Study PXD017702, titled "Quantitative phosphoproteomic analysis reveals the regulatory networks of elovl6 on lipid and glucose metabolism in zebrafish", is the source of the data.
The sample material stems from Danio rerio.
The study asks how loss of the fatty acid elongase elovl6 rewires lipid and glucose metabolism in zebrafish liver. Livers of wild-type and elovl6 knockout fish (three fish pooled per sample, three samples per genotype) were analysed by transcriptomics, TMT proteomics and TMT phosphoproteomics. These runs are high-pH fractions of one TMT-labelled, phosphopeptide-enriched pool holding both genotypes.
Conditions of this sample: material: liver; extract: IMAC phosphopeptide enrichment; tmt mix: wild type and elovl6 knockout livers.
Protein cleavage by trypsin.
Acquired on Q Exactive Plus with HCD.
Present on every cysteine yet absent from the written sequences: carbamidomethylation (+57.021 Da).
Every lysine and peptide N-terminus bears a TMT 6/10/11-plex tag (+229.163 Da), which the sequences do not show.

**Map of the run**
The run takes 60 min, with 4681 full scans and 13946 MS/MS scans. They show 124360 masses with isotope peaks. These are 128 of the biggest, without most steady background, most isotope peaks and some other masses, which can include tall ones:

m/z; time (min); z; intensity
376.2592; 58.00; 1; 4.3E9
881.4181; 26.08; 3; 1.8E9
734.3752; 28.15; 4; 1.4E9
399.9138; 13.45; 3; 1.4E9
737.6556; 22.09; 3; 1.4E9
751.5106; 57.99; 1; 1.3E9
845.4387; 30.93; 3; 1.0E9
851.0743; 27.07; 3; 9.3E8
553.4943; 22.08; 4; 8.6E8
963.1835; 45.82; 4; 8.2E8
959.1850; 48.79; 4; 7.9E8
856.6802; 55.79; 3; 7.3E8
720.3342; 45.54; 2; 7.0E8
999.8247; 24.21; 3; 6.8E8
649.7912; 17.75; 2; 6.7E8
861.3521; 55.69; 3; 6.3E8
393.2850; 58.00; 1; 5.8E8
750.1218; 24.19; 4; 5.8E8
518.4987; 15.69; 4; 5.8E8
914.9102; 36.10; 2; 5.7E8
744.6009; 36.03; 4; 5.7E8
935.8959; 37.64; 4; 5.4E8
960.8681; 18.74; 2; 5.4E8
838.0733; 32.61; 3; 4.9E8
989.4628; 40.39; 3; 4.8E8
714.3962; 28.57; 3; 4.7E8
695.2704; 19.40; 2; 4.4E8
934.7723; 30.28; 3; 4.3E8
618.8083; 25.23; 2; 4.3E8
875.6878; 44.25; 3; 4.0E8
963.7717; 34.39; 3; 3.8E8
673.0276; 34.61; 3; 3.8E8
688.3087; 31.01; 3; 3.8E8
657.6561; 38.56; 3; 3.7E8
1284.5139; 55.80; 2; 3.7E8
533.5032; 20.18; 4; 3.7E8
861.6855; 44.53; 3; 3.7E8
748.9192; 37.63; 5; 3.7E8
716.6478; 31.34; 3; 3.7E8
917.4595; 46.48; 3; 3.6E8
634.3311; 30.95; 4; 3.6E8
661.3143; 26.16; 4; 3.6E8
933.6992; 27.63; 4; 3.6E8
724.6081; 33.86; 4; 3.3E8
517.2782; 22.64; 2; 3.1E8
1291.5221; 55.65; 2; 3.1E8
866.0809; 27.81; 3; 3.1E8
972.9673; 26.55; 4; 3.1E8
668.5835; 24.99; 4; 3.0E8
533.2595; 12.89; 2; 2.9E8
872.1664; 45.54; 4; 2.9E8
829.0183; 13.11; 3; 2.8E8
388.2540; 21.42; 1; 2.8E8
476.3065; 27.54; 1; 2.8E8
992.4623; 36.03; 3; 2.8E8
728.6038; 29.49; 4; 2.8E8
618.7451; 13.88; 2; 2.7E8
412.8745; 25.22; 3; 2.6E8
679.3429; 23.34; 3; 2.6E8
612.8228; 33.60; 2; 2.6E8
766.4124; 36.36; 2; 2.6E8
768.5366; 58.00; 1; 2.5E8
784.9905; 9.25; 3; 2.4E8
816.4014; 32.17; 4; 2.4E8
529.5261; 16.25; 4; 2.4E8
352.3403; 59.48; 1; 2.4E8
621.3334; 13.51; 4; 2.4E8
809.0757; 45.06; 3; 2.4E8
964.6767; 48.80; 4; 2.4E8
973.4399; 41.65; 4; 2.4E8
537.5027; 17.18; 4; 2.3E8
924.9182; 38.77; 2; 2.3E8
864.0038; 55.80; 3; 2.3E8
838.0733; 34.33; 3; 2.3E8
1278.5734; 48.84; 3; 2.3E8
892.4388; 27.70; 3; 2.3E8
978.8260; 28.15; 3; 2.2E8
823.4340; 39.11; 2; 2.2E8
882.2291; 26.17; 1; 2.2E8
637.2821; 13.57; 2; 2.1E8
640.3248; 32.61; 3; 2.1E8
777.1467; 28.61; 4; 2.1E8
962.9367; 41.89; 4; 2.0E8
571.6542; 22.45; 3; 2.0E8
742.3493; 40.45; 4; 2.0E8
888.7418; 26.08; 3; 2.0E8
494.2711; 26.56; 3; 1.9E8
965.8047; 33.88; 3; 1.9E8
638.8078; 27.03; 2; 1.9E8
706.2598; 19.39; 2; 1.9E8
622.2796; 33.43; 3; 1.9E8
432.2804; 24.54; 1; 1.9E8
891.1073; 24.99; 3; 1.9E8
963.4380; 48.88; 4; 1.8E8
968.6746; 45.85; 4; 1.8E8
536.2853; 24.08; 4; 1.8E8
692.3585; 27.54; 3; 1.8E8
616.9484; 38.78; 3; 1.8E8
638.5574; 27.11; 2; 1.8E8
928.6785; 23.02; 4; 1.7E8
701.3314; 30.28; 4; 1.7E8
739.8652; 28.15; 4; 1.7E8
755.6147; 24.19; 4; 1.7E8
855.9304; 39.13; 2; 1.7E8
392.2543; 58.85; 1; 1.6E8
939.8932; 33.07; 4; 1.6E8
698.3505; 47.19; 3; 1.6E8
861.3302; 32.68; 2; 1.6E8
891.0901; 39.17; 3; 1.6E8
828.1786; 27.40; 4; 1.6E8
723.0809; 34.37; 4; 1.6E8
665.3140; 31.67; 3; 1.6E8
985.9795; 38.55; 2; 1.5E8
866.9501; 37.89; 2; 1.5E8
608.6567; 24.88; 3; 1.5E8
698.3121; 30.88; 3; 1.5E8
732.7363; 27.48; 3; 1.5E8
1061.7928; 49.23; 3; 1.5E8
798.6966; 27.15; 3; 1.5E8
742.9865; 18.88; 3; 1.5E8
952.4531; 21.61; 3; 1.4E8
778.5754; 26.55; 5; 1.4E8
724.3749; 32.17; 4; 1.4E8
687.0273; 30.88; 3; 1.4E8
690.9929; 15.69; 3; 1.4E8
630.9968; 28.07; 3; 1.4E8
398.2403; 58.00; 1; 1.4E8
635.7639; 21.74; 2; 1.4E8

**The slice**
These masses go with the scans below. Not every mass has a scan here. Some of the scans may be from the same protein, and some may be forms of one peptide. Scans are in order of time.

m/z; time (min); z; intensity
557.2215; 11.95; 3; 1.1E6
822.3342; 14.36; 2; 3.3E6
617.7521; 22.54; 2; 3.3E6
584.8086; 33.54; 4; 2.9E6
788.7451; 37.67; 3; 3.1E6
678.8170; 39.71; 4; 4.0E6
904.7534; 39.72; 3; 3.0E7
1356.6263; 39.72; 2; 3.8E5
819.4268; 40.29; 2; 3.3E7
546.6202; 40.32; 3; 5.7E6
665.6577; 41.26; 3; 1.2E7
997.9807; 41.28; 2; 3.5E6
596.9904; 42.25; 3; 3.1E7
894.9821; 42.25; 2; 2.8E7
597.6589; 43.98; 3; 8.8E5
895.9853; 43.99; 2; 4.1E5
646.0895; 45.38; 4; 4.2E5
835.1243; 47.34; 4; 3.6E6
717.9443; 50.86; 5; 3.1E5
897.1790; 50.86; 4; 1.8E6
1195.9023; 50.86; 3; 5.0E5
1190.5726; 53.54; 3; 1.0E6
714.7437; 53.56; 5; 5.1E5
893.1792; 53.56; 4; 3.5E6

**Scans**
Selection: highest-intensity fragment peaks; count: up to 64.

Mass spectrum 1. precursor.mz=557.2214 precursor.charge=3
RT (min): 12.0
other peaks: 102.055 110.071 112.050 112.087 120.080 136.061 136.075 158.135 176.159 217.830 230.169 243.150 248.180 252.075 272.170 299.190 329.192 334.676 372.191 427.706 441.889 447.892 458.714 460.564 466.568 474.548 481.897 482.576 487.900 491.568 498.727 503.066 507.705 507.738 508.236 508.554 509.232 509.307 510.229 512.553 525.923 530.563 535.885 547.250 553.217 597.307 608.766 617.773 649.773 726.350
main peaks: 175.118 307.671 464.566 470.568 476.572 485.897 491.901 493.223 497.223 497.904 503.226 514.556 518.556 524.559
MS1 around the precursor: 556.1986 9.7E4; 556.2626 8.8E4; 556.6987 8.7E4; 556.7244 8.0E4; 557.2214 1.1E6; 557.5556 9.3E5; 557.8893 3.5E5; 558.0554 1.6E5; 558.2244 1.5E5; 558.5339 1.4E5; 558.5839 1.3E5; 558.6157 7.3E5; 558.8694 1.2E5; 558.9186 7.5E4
Annotated peaks: 175.12 [y1 +R], 329.19 [y3 +PG], 243.15 [y4++ +R], 307.67 [y5++ +E], 372.19 [y6++ +E], 510.23 [y8++ +M[Oxidation]E], 597.31 [y5-NH3], 726.35 [y6-NH3], 427.71 [y7-H2O++], 553.22 [b3-H3PO4], 524.56 [precursor-H3PO4+++], 535.89 [precursor-CH4SO+++], 102.06 [imm. E], 112.09 [imm. R-NH3], 230.17 [whole tag]
Top candidate: S[Phospho]SS[Phospho]M[Oxidation]EEERPGR
Probability: 50%
Not ruled out: S[Phospho]S[Phospho]SM[Oxidation]EEERPGR (prob. 30%); SS[Phospho]S[Phospho]M[Oxidation]EEERPGR (prob. 20%)
Protein: Protein ITPRID2 isoform X1 (itprid2, A0AC58GHL7)

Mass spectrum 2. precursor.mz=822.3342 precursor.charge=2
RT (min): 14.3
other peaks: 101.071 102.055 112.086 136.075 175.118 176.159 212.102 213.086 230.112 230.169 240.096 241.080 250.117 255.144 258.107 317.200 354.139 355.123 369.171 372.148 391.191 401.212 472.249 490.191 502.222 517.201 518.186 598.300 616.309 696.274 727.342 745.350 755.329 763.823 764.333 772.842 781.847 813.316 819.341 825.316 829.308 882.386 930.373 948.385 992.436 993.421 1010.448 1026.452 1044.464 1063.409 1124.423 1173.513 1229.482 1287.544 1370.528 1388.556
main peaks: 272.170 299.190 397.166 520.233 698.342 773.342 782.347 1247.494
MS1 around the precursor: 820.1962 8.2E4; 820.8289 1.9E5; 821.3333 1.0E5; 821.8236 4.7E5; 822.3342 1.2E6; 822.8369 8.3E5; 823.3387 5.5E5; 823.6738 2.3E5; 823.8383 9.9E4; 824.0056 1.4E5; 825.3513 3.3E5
Annotated peaks: 175.12 [y1 +R], 391.19 [y3 +SE], 520.23 [y4 +E], 819.34 [y7 +PSD], 948.39 [y8 +E], 1063.41 [y9 +D], 1247.49 [y11 +PS], 397.17 [b1 +S[Phospho]], 696.27 [b4 +PSD], 825.32 [b5 +E], 1124.42 [b8 +PSD], 502.22 [y4-H2O], 930.37 [y8-H2O], 1229.48 [y11-H2O], 598.30 [b4-H3PO4], 727.34 [b5-H3PO4], 1026.45 [b8-H3PO4], 369.17 [a1], 773.34 [precursor-H3PO4++], 102.06 [imm. E], 112.09 [imm. R-NH3], 230.17 [whole tag]
Top candidate: S[Phospho]PSDEPSDESER
Probability: 99%
Protein: Mediator of RNA polymerase II transcription subunit 12 (med12, Q2QCI8)

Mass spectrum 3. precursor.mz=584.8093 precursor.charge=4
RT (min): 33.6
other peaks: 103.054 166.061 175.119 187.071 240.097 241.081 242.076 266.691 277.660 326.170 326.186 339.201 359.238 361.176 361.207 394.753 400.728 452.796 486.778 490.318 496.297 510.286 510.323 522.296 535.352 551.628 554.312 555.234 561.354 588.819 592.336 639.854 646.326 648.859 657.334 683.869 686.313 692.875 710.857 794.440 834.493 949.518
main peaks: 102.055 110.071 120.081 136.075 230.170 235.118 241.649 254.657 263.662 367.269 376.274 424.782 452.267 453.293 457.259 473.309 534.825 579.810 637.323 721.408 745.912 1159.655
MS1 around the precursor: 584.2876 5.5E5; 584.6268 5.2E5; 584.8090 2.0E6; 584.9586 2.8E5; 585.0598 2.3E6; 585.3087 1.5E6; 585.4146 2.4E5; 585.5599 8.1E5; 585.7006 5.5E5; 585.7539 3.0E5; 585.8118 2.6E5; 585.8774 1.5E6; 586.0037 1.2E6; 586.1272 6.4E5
Annotated peaks: 175.12 [y1 +R], 359.24 [y3 +LA], 496.30 [y4 +H], 721.41 [y6 +PQ], 361.21 [y6++], 834.49 [y7 +I], 949.52 [y8 +D], 1159.66 [y10 +PL], 648.86 [y11++ +H], 745.91 [y13++ +PP], 794.44 [y14++ +P], 555.23 [b3 +GTS[Phospho]], 639.85 [y11-H2O++], 457.26 [b3-H3PO4], 554.31 [b4-H3PO4], 588.82 [b10-H3PO4++], 326.17 [internal PLD], 339.20 [internal IPQ], 657.33 [internal PPHPLD], 110.07 [imm. H], 230.17 [whole tag]
Top candidate: GTS[Phospho]PPPPPHPLDIPQHLAR
Probability: 80%
Not ruled out: GT[Phospho]SPPPPPHPLDIPQHLAR (prob. 15%)
Protein: Protein ITPRID2 isoform X1 (itprid2, A0AC58GHL7)

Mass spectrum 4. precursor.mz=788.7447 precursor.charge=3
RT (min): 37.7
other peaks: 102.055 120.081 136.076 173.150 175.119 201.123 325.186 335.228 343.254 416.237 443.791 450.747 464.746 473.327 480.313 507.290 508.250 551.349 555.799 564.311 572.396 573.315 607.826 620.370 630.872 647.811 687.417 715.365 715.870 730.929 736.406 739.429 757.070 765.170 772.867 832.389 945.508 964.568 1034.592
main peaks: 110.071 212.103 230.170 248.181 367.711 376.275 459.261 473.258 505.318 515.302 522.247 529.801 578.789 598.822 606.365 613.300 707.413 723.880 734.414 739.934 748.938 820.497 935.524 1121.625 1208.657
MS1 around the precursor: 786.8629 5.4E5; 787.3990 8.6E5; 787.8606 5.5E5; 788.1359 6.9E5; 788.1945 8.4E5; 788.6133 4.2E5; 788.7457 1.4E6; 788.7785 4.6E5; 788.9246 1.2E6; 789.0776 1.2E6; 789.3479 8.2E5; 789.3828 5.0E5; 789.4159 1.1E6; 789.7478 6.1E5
Annotated peaks: 376.28 [y1 +K], 505.32 [y2 +E], 606.37 [y3 +T], 707.41 [y4 +T], 820.50 [y5 +L], 935.52 [y6 +D], 1034.59 [y7 +V], 1121.63 [y8 +S], 1208.66 [y9 +S], 343.25 [b1 +L], 480.31 [b2 +H], 551.35 [b3 +A], 832.39 [b5 +S[Phospho]N], 522.25 [b7++ +PN], 578.79 [b8++ +L], 772.87 [b12++], 459.26 [y6-H2O++], 620.37 [b4-H3PO4], 734.41 [b5-H3PO4], 367.71 [b5-H3PO4++], 416.24 [b6-H3PO4++], 945.51 [b7-H3PO4], 473.26 [b7-H3PO4++], 529.80 [b8-H3PO4++], 573.32 [b9-H3PO4++], 613.30 [b9-H2O++], 723.88 [b12-H3PO4++], 201.12 [internal LS], 212.10 [internal NP], 325.19 [internal PNL], 102.06 [imm. E], 110.07 [imm. H], 230.17 [whole tag]
Top candidate: LHAS[Phospho]NPNLSSVDLTTEK
Probability: 99%
Protein: Oxysterol-binding protein-related protein 3 isoform X1 (osbpl3b, A0AC58HI10)

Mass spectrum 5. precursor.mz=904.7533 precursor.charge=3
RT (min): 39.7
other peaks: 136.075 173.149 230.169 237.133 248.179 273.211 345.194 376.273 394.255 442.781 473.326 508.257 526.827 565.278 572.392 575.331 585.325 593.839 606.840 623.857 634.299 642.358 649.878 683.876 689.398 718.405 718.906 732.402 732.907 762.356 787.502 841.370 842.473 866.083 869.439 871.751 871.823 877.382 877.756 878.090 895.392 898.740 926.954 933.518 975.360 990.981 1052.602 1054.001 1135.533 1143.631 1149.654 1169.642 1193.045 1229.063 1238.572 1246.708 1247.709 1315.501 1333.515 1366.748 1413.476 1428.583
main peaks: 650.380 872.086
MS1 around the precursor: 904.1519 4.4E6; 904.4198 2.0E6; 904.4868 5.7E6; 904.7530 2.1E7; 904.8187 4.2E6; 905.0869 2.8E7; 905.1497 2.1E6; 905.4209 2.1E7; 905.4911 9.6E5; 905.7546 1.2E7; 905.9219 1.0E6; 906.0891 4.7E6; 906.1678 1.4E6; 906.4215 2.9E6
Annotated peaks: 376.27 [y1 +K], 689.40 [y4 +PSE], 933.52 [y6 +PF], 593.84 [y8++ +PR], 650.38 [y9++ +I], 869.44 [y12++ +CYD], 926.95 [y13++ +D], 990.98 [y14++ +Q], 345.19 [b1 +D], 508.26 [b2 +Y], 565.28 [b3 +G], 975.36 [b6 +S[Phospho]QD], 1413.48 [b9 +CYD], 1169.64 [y8-NH3], 585.33 [y8-NH3++], 1054.00 [y16-H3PO4++], 1135.53 [y17-H3PO4++], 634.30 [b4-H3PO4], 762.36 [b5-H3PO4], 877.38 [b6-H3PO4], 1315.50 [b9-H3PO4], 1428.58 [b10-H3PO4], 841.37 [b12-H3PO4++], 872.09 [precursor-H3PO4+++], 898.74 [precursor-H2O+++], 136.08 [imm. Y], 230.17 [whole tag]
Top candidate: DYGS[Phospho]QDCYDIPRPFPSEK
Probability: 99%
Protein: GRB2-associated-binding protein 1 isoform X1 (gab1, A0A8M6YUV9)

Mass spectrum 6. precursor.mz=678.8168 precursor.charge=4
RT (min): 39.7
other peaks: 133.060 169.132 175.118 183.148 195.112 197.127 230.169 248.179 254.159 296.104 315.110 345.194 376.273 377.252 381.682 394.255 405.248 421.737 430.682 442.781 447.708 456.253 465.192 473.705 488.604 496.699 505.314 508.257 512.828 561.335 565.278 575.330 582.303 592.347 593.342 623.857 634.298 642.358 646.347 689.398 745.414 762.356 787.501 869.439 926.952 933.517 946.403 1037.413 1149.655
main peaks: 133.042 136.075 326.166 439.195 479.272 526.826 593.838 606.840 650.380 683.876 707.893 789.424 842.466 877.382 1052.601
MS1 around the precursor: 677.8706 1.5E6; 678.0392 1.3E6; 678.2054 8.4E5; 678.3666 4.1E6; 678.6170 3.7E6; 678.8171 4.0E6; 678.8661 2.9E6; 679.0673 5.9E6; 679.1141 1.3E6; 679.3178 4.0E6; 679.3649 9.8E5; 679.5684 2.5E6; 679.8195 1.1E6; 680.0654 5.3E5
The same neutral mass as scan 5, in a different charge state and at about the same time. The peaks in common include that scan's b3, y1, y4, y6, y8++, y9++, y12++ and y13++.
Annotated peaks: 376.27 [y1 +K], 505.31 [y2 +E], 592.35 [y3 +S], 689.40 [y4 +P], 933.52 [y6 +PF], 593.84 [y8++ +PR], 650.38 [y9++ +I], 707.89 [y10++ +D], 789.42 [y11++ +Y], 869.44 [y12++ +C], 926.95 [y13++ +D], 345.19 [b1 +D], 508.26 [b2 +Y], 565.28 [b3 +G], 634.30 [b4-H3PO4], 762.36 [b5-H3PO4], 877.38 [b6-H3PO4], 1037.41 [b7-H3PO4], 326.17 [internal DIP], 133.04 [imm. C(cam)], 136.08 [imm. Y], 230.17 [whole tag]
Top candidate: DYGS[Phospho]QDCYDIPRPFPSEK
Probability: 99%
Protein: GRB2-associated-binding protein 1 isoform X1 (gab1, A0A8M6YUV9)

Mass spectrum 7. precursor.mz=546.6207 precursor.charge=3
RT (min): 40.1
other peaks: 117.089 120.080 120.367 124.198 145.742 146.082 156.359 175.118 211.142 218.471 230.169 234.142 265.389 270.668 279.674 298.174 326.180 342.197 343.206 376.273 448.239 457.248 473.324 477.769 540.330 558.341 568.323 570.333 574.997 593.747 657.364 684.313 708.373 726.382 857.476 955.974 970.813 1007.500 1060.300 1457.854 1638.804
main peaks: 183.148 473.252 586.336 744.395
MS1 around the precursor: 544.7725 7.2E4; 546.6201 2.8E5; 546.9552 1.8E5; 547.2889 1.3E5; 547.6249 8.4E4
Annotated peaks: 175.12 [y1 +R], 343.21 [y3 +PA], 457.25 [y4 +N], 570.33 [y5 +L], 657.36 [y6 +S], 744.40 [y7 +S], 857.48 [y8 +L], 477.77 [y9++ +P], 684.31 [b4], 326.18 [y3-NH3], 726.38 [y7-H2O], 473.25 [b3-H3PO4], 586.34 [b4-H3PO4], 183.15 [internal LP-CO], 211.14 [internal LP], 298.17 [internal PLS], 230.17 [whole tag]
Top candidate: SSS[Phospho]LPLSSLNPAR
Probability: 45%
Not ruled out: SS[Phospho]SLPLSSLNPAR (prob. 35%); S[Phospho]SSLPLSSLNPAR (prob. 15%)
Protein: Protein ITPRID2 isoform X1 (itprid2, A0AC58GHL7)

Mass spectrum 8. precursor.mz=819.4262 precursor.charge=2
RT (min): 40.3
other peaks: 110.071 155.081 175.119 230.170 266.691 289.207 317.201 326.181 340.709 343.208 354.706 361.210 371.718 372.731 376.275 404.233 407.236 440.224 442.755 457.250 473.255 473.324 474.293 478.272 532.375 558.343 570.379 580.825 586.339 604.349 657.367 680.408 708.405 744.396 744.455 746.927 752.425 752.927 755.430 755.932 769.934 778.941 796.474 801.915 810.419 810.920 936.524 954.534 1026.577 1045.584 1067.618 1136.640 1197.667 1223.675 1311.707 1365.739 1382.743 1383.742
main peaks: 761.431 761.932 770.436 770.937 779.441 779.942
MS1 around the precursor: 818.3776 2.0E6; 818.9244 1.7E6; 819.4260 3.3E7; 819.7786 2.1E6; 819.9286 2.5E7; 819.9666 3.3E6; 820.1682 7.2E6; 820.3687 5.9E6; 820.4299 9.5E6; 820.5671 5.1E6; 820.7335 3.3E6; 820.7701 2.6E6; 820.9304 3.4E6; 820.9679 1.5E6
Annotated peaks: 175.12 [y1 +R], 343.21 [y3 +PA], 457.25 [y4 +N], 657.37 [y6 +SL], 744.40 [y7 +S], 954.53 [y9 +PL], 1067.62 [y10 +L], 317.20 [b1 +S], 404.23 [b2 +S], 326.18 [y3-NH3], 440.22 [y4-NH3], 936.52 [y9-H2O], 1136.64 [y11-H3PO4], 1223.68 [y12-H3PO4], 473.26 [b3-H3PO4], 586.34 [b4-H3PO4], 796.47 [b6-H3PO4], 1197.67 [b10-H3PO4], 289.21 [a1], 770.44 [precursor-H3PO4++], 810.42 [precursor-H2O++], 230.17 [whole tag], 770.94 [precursor-H3PO4++ iso1], 810.92 [precursor-H2O++ iso1]
Top candidate: SSS[Phospho]LPLSSLNPAR
Probability: 99%
Protein: Protein ITPRID2 isoform X1 (itprid2, A0AC58GHL7)

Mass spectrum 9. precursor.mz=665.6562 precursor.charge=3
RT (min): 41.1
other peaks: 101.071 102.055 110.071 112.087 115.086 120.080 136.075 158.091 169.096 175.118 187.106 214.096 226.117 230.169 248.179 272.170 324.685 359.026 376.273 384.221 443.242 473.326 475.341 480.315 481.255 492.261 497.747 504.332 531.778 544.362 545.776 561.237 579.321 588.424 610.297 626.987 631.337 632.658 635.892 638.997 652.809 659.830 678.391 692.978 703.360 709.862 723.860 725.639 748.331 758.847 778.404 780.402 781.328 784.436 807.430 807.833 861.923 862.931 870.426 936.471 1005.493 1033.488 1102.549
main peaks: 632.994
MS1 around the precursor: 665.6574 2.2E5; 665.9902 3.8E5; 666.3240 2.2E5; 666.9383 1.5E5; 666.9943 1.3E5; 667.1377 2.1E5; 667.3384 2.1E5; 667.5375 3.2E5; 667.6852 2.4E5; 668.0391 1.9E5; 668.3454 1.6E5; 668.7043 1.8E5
Annotated peaks: 175.12 [y1 +R], 579.32 [y4 +QLY], 678.39 [y5 +V], 807.43 [y6 +E], 936.47 [y7 +E], 492.26 [b2 +FD], 324.69 [b3++ +R], 158.09 [y1-NH3], 1005.49 [y8-H3PO4], 1102.55 [y9-H3PO4], 703.36 [y11-H3PO4++], 631.34 [b3-NH3], 778.40 [b4-NH3], 481.26 [b6-H3PO4++], 545.78 [b7-H3PO4++], 610.30 [b8-H3PO4++], 659.83 [b9-H3PO4++], 723.86 [b10-H3PO4++], 780.40 [b11-H3PO4++], 632.99 [precursor-H3PO4+++], 101.07 [imm. Q], 102.06 [imm. E], 112.09 [imm. R-NH3], 120.08 [imm. F], 136.08 [imm. Y], 230.17 [whole tag]
Top candidate: FDRFPS[Phospho]EEVQLYR
Probability: 99%
Protein: Protein ITPRID2 isoform X1 (itprid2, A0AC58GHL7)

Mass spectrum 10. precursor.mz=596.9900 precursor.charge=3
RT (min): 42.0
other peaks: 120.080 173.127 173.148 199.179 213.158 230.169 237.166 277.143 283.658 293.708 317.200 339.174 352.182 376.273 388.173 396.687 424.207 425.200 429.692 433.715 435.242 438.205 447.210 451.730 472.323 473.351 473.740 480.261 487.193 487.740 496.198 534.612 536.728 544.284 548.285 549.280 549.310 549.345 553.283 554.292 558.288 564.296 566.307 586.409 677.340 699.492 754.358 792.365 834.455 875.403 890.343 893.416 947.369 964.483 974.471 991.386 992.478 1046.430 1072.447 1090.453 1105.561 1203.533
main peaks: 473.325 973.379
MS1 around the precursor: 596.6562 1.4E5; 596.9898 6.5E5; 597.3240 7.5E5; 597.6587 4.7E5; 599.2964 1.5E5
Annotated peaks: 376.27 [y1 +K], 473.33 [y2 +P], 237.17 [y2++], 586.41 [y3 +L], 293.71 [y3++], 699.49 [y4 +L], 317.20 [b1 +S], 480.26 [b2 +Y], 890.34 [b5 +S[Phospho]QD], 991.39 [b6 +T], 1090.45 [b7 +V], 1203.53 [b8 +L], 549.28 [b3-H3PO4], 677.34 [b4-H3PO4], 792.37 [b5-H3PO4], 893.42 [b6-H3PO4], 973.38 [b6-H2O], 992.48 [b7-H3PO4], 1072.45 [b7-H2O], 1105.56 [b8-H3PO4], 213.16 [internal VL], 230.17 [whole tag]
Top candidate: SYS[Phospho]QDTVLLPK
Probability: 99%
Protein: GRB2-associated-binding protein 1 isoform X1 (gab1, A0A8M6YUV9)

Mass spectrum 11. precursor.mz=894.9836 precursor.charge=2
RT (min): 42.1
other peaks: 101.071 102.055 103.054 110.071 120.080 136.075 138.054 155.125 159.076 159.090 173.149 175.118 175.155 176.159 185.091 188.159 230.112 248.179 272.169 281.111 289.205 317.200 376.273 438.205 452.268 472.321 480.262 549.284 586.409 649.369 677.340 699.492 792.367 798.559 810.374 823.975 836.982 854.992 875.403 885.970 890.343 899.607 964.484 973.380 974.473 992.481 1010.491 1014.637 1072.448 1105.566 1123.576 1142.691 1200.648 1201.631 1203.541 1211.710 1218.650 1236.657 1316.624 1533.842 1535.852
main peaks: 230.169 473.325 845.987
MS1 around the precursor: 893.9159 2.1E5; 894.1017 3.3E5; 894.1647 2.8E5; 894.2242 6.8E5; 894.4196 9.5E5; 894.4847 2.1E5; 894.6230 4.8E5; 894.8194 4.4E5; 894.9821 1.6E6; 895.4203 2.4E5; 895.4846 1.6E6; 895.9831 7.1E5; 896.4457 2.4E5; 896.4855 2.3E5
Same neutral mass as scan 10, in a different charge state and at about the same time. Recurring here: that scan's b1, b2, b5, b8, y1, y2, y3 and y4.
Annotated peaks: 376.27 [y1 +K], 473.33 [y2 +P], 586.41 [y3 +L], 699.49 [y4 +L], 798.56 [y5 +V], 899.61 [y6 +T], 1014.64 [y7 +D], 1142.69 [y8 +Q], 317.20 [b1 +S], 480.26 [b2 +Y], 890.34 [b5 +S[Phospho]QD], 1203.54 [b8 +TVL], 1316.62 [b9 +L], 1211.71 [y9-H3PO4], 549.28 [b3-H3PO4], 677.34 [b4-H3PO4], 792.37 [b5-H3PO4], 973.38 [b6-H2O], 992.48 [b7-H3PO4], 1072.45 [b7-H2O], 1105.57 [b8-H3PO4], 1218.65 [b9-H3PO4], 289.21 [a1], 452.27 [a2], 845.99 [precursor-H3PO4++], 885.97 [precursor-H2O++], 101.07 [imm. Q], 136.08 [imm. Y], 230.17 [whole tag]
Top candidate: SYS[Phospho]QDTVLLPK
Probability: 99%
Protein: GRB2-associated-binding protein 1 isoform X1 (gab1, A0A8M6YUV9)

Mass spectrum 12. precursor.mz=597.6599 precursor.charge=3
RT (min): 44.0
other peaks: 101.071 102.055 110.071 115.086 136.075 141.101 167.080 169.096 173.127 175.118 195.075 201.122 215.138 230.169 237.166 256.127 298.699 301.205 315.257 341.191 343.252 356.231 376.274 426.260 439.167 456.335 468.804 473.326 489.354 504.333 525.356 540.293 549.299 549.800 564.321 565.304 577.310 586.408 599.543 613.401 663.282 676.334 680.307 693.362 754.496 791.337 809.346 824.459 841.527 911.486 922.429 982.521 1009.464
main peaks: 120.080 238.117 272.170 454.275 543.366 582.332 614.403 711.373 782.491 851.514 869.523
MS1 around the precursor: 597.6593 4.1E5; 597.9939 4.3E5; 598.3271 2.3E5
Annotated peaks: 175.12 [y1 +R], 272.17 [y2 +P], 439.17 [y3 +S[Phospho]], 680.31 [y5 +QI], 809.35 [y6 +E], 922.43 [y7 +I], 1009.46 [y8 +S], 343.25 [b1 +I], 456.34 [b2 +L], 543.37 [b3 +S], 614.40 [b4 +A], 782.49 [b6 +PA], 869.52 [b7 +S], 341.19 [y3-H3PO4], 454.28 [y4-H3PO4], 582.33 [y5-H3PO4], 663.28 [y5-NH3], 711.37 [y6-H3PO4], 791.34 [y6-H2O], 824.46 [y7-H3PO4], 911.49 [y8-H3PO4], 982.52 [y9-H3PO4], 540.29 [y10-H3PO4++], 525.36 [b3-H2O], 851.51 [b7-H2O], 315.26 [a1], 586.41 [a4], 754.50 [a6], 841.53 [a7], 141.10 [internal AP-CO], 169.10 [internal AP], 173.13 [internal LS-CO], 201.12 [internal LS], 238.12 [internal SAP-H2O], 256.13 [internal SAP], 101.07 [imm. Q], 102.06 [imm. E], 230.17 [whole tag]
Top candidate: ILSAPASIEQIS[Phospho]PR
Probability: 99%
Protein: ASXL transcriptional regulator 2 (asxl2, E7FG88)

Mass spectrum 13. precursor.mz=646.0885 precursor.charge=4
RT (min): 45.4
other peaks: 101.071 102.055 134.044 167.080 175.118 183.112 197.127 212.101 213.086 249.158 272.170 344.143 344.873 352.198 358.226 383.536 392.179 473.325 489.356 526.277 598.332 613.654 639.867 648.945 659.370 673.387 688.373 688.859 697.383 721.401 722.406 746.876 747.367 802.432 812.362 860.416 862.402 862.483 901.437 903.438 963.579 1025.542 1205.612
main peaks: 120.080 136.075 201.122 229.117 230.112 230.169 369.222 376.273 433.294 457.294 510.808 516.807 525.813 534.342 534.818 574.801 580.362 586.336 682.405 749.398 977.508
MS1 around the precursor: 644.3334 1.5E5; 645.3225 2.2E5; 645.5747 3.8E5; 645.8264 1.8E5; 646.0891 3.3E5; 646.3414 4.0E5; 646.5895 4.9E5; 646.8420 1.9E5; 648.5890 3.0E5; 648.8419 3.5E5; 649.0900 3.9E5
Annotated peaks: 175.12 [y1 +R], 272.17 [y2 +P], 369.22 [y3 +P], 526.28 [y7++], 574.80 [y8++ +P], 383.54 [y8+++], 688.86 [y10++ +LD], 358.23 [b1 +Q], 457.29 [b2 +V], 586.34 [b3 +E], 749.40 [b4 +Y], 862.48 [b5 +L], 977.51 [b6 +D], 1205.61 [b8 +LD], 352.20 [y3-NH3], 525.81 [y8-H3PO4++], 639.87 [y10-H3PO4++], 697.38 [y11-H3PO4++], 721.40 [a4], 201.12 [internal VE-CO], 213.09 [internal DP], 229.12 [internal VE], 344.14 [internal DLD], 392.18 [internal VEY], 101.07 [imm. Q], 102.06 [imm. E], 136.08 [imm. Y], 230.17 [whole tag]
Top candidate: QVEYLDLDLDPGKST[Phospho]PPR
Probability: 70%
Not ruled out: QVEYLDLDLDPGKS[Phospho]TPPR (prob. 30%)
Protein: GRB2-associated-binding protein 1 isoform X1 (gab1, A0A8M6YUV9)

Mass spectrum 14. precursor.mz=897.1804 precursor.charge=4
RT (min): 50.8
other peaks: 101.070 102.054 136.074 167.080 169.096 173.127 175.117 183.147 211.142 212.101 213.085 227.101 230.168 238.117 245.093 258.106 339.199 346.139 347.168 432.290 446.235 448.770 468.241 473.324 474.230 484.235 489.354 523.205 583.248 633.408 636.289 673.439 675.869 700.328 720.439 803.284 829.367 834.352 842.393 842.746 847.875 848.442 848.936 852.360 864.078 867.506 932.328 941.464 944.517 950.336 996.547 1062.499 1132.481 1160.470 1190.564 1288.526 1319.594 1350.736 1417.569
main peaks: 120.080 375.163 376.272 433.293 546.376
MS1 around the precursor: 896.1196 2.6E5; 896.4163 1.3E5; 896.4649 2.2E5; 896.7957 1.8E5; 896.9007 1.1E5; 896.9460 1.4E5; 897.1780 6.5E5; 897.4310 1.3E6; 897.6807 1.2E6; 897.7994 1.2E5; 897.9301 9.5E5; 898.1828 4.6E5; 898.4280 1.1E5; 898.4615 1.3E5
Annotated peaks: 376.27 [y1 +K], 433.29 [y2 +G], 546.38 [y3 +L], 633.41 [y4 +S], 720.44 [y5 +S], 867.51 [y6 +F], 996.55 [y7 +E], 1350.74 [y11], 675.87 [y11++], 848.44 [y14++ +PM[Oxidation]T], 950.34 [b6], 1160.47 [b8 +PI], 1288.53 [b9 +Q], 1417.57 [b10 +E], 523.21 [b3-H3PO4], 636.29 [b4-H3PO4], 803.28 [b5-H2O], 852.36 [b6-H3PO4], 932.33 [b6-H2O], 1062.50 [b8-H3PO4], 1190.56 [b9-H3PO4], 1319.59 [b10-H3PO4], 1132.48 [a8], 183.15 [internal PI-CO], 211.14 [internal PI], 212.10 [internal PN], 227.10 [internal EP], 245.09 [internal PM[Oxidation]], 258.11 [internal QE], 339.20 [internal PIQ], 346.14 [internal PM[Oxidation]T], 375.16 [internal PNY], 468.24 [internal EPIQ], 474.23 [internal PNYV], 484.24 [internal PGTVE], 101.07 [imm. Q], 102.05 [imm. E], 120.08 [imm. F], 136.07 [imm. Y], 230.17 [whole tag]
Top candidate: S[Phospho]GS[Phospho]LSEPIQEPNYVPM[Oxidation]TPGTVEFSSLGK
Probability: 98%
Protein: GRB2-associated-binding protein 1 isoform X1 (gab1, A0A8M6YUV9)

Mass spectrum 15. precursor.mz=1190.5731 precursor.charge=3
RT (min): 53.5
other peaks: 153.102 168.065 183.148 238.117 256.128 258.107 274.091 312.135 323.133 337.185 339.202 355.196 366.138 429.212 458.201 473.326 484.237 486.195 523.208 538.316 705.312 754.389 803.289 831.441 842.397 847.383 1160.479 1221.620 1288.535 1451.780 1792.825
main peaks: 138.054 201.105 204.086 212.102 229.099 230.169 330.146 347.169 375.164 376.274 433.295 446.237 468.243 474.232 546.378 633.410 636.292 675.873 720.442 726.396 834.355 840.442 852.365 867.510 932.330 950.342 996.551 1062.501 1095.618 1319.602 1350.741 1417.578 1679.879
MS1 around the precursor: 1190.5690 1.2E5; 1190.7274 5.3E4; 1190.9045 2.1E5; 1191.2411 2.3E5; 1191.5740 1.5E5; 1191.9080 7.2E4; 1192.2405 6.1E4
Compared with scan 14, the neutral mass is about 16.00 Da lighter. Shared peaks include that scan's y2, y3, y4, y5, y6, y7, y11 and y11++. Shifted by that mass, divided by the ion's charge: scan 14's y14++ to 840.44.
Annotated peaks: 376.27 [y1 +K], 433.30 [y2 +G], 546.38 [y3 +L], 633.41 [y4 +S], 720.44 [y5 +S], 867.51 [y6 +F], 996.55 [y7 +E], 1095.62 [y8 +V], 1350.74 [y11 +PGT], 675.87 [y11++], 1451.78 [y12 +T], 726.40 [y12++], 1679.88 [y14 +PM], 840.44 [y14++], 950.34 [b6], 1160.48 [b8 +PI], 1288.54 [b9 +Q], 1417.58 [b10 +E], 831.44 [y14-H2O++], 523.21 [b3-H3PO4], 636.29 [b4-H3PO4], 803.29 [b5-H2O], 852.37 [b6-H3PO4], 932.33 [b6-H2O], 1062.50 [b8-H3PO4], 1319.60 [b10-H3PO4], 1792.83 [b14-H3PO4], 201.11 [internal PM-CO], 212.10 [internal PN], 229.10 [internal PM], 238.12 [internal TPG-H2O], 256.13 [internal TPG], 258.11 [internal QE], 312.14 [internal PMT-H2O], 330.15 [internal PMT], 339.20 [internal PIQ], 355.20 [internal PGTV], 375.16 [internal PNY], 429.21 [internal VPMT], 468.24 [internal EPIQ], 474.23 [internal PNYV], 484.24 [internal PGTVE], 230.17 [whole tag]
Top candidate: S[Phospho]GS[Phospho]LSEPIQEPNYVPMTPGTVEFSSLGK
Probability: 99%
Protein: GRB2-associated-binding protein 1 isoform X1 (gab1, A0A8M6YUV9)

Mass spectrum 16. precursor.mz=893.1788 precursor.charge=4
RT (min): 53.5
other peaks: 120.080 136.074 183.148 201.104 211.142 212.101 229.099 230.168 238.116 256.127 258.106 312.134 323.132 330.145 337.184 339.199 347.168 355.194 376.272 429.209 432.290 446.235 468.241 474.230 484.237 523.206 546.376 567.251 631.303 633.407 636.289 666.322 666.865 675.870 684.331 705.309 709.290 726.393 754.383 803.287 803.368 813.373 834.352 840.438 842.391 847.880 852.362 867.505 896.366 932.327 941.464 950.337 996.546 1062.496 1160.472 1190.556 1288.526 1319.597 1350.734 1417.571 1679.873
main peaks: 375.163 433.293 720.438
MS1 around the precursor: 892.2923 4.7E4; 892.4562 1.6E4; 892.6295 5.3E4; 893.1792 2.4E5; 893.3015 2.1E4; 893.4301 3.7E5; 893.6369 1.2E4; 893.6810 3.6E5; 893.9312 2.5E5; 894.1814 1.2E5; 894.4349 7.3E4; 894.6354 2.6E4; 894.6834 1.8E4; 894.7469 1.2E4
Same neutral mass as scan 15, in a different charge state and at about the same time. The peaks in common include that scan's y5, y6, y7, y11, y11++, y12++, y14 and y14++.
Annotated peaks: 376.27 [y1 +K], 433.29 [y2 +G], 546.38 [y3 +L], 633.41 [y4 +S], 720.44 [y5 +S], 867.51 [y6 +F], 996.55 [y7 +E], 1350.73 [y11], 675.87 [y11++], 726.39 [y12++ +T], 1679.87 [y14 +PM], 840.44 [y14++], 950.34 [b6], 1160.47 [b8 +PI], 1288.53 [b9 +Q], 1417.57 [b10 +E], 666.87 [y11-H2O++], 523.21 [b3-H3PO4], 636.29 [b4-H3PO4], 803.29 [b5-H2O], 852.36 [b6-H3PO4], 932.33 [b6-H2O], 1062.50 [b8-H3PO4], 1190.56 [b9-H3PO4], 1319.60 [b10-H3PO4], 183.15 [internal PI-CO], 201.10 [internal PM-CO], 211.14 [internal PI], 212.10 [internal PN], 229.10 [internal PM], 238.12 [internal TPG-H2O], 256.13 [internal TPG], 258.11 [internal QE], 312.13 [internal PMT-H2O], 330.15 [internal PMT], 339.20 [internal PIQ], 355.19 [internal PGTV], 375.16 [internal PNY], 429.21 [internal VPMT], 468.24 [internal EPIQ], 474.23 [internal PNYV], 484.24 [internal PGTVE], 631.30 [internal PGTVEF], 120.08 [imm. F], 136.07 [imm. Y], 230.17 [whole tag]
Top candidate: S[Phospho]GS[Phospho]LSEPIQEPNYVPMTPGTVEFSSLGK
Probability: 99%
Protein: GRB2-associated-binding protein 1 isoform X1 (gab1, A0A8M6YUV9)

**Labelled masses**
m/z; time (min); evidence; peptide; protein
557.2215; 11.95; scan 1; S[Phospho]SS[Phospho]M[Oxidation]EEERPGR (site uncertain); itprid2
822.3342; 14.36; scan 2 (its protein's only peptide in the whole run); S[Phospho]PSDEPSDESER; med12 (rests on one peptide)
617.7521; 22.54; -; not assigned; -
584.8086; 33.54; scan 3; GTS[Phospho]PPPPPHPLDIPQHLAR (site uncertain); itprid2
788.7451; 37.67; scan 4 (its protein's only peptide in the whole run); LHAS[Phospho]NPNLSSVDLTTEK; osbpl3b (rests on one peptide)
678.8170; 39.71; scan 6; DYGS[Phospho]QDCYDIPRPFPSEK; gab1
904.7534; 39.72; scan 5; DYGS[Phospho]QDCYDIPRPFPSEK; gab1
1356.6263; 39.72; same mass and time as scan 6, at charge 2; DYGS[Phospho]QDCYDIPRPFPSEK; gab1
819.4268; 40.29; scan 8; SSS[Phospho]LPLSSLNPAR; itprid2
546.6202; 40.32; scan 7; SSS[Phospho]LPLSSLNPAR (site uncertain); itprid2
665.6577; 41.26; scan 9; FDRFPS[Phospho]EEVQLYR; itprid2
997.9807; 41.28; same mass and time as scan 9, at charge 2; FDRFPS[Phospho]EEVQLYR; itprid2
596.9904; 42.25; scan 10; SYS[Phospho]QDTVLLPK; gab1
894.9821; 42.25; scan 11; SYS[Phospho]QDTVLLPK; gab1
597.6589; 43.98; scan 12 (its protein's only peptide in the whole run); ILSAPASIEQIS[Phospho]PR; asxl2 (rests on one peptide)
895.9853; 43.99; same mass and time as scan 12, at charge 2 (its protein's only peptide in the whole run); ILSAPASIEQIS[Phospho]PR; asxl2 (rests on one peptide)
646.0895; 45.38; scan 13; QVEYLDLDLDPGKST[Phospho]PPR (site uncertain); gab1
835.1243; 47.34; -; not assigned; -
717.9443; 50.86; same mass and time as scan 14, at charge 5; S[Phospho]GS[Phospho]LSEPIQEPNYVPM[Oxidation]TPGTVEFSSLGK; gab1
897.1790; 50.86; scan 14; S[Phospho]GS[Phospho]LSEPIQEPNYVPM[Oxidation]TPGTVEFSSLGK; gab1
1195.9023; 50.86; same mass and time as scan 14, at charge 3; S[Phospho]GS[Phospho]LSEPIQEPNYVPM[Oxidation]TPGTVEFSSLGK; gab1
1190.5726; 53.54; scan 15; S[Phospho]GS[Phospho]LSEPIQEPNYVPMTPGTVEFSSLGK; gab1
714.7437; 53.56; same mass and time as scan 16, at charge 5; S[Phospho]GS[Phospho]LSEPIQEPNYVPMTPGTVEFSSLGK; gab1
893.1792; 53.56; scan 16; S[Phospho]GS[Phospho]LSEPIQEPNYVPMTPGTVEFSSLGK; gab1

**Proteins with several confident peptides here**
- Scans 1, 3, 7, 8 and 9: 4 peptides of Protein ITPRID2 isoform X1 (itprid2, A0AC58GHL7). These scans cover residues 498-510, 639-649, 670-682 and 747-765 of its 1274 residues.
- Scans 5, 6, 10, 11, 13, 14, 15 and 16: 4 peptides of GRB2-associated-binding protein 1 isoform X1 (gab1, A0A8M6YUV9). These scans cover residues 300-310, 444-461, 508-535 and 701-718 of its 770 residues.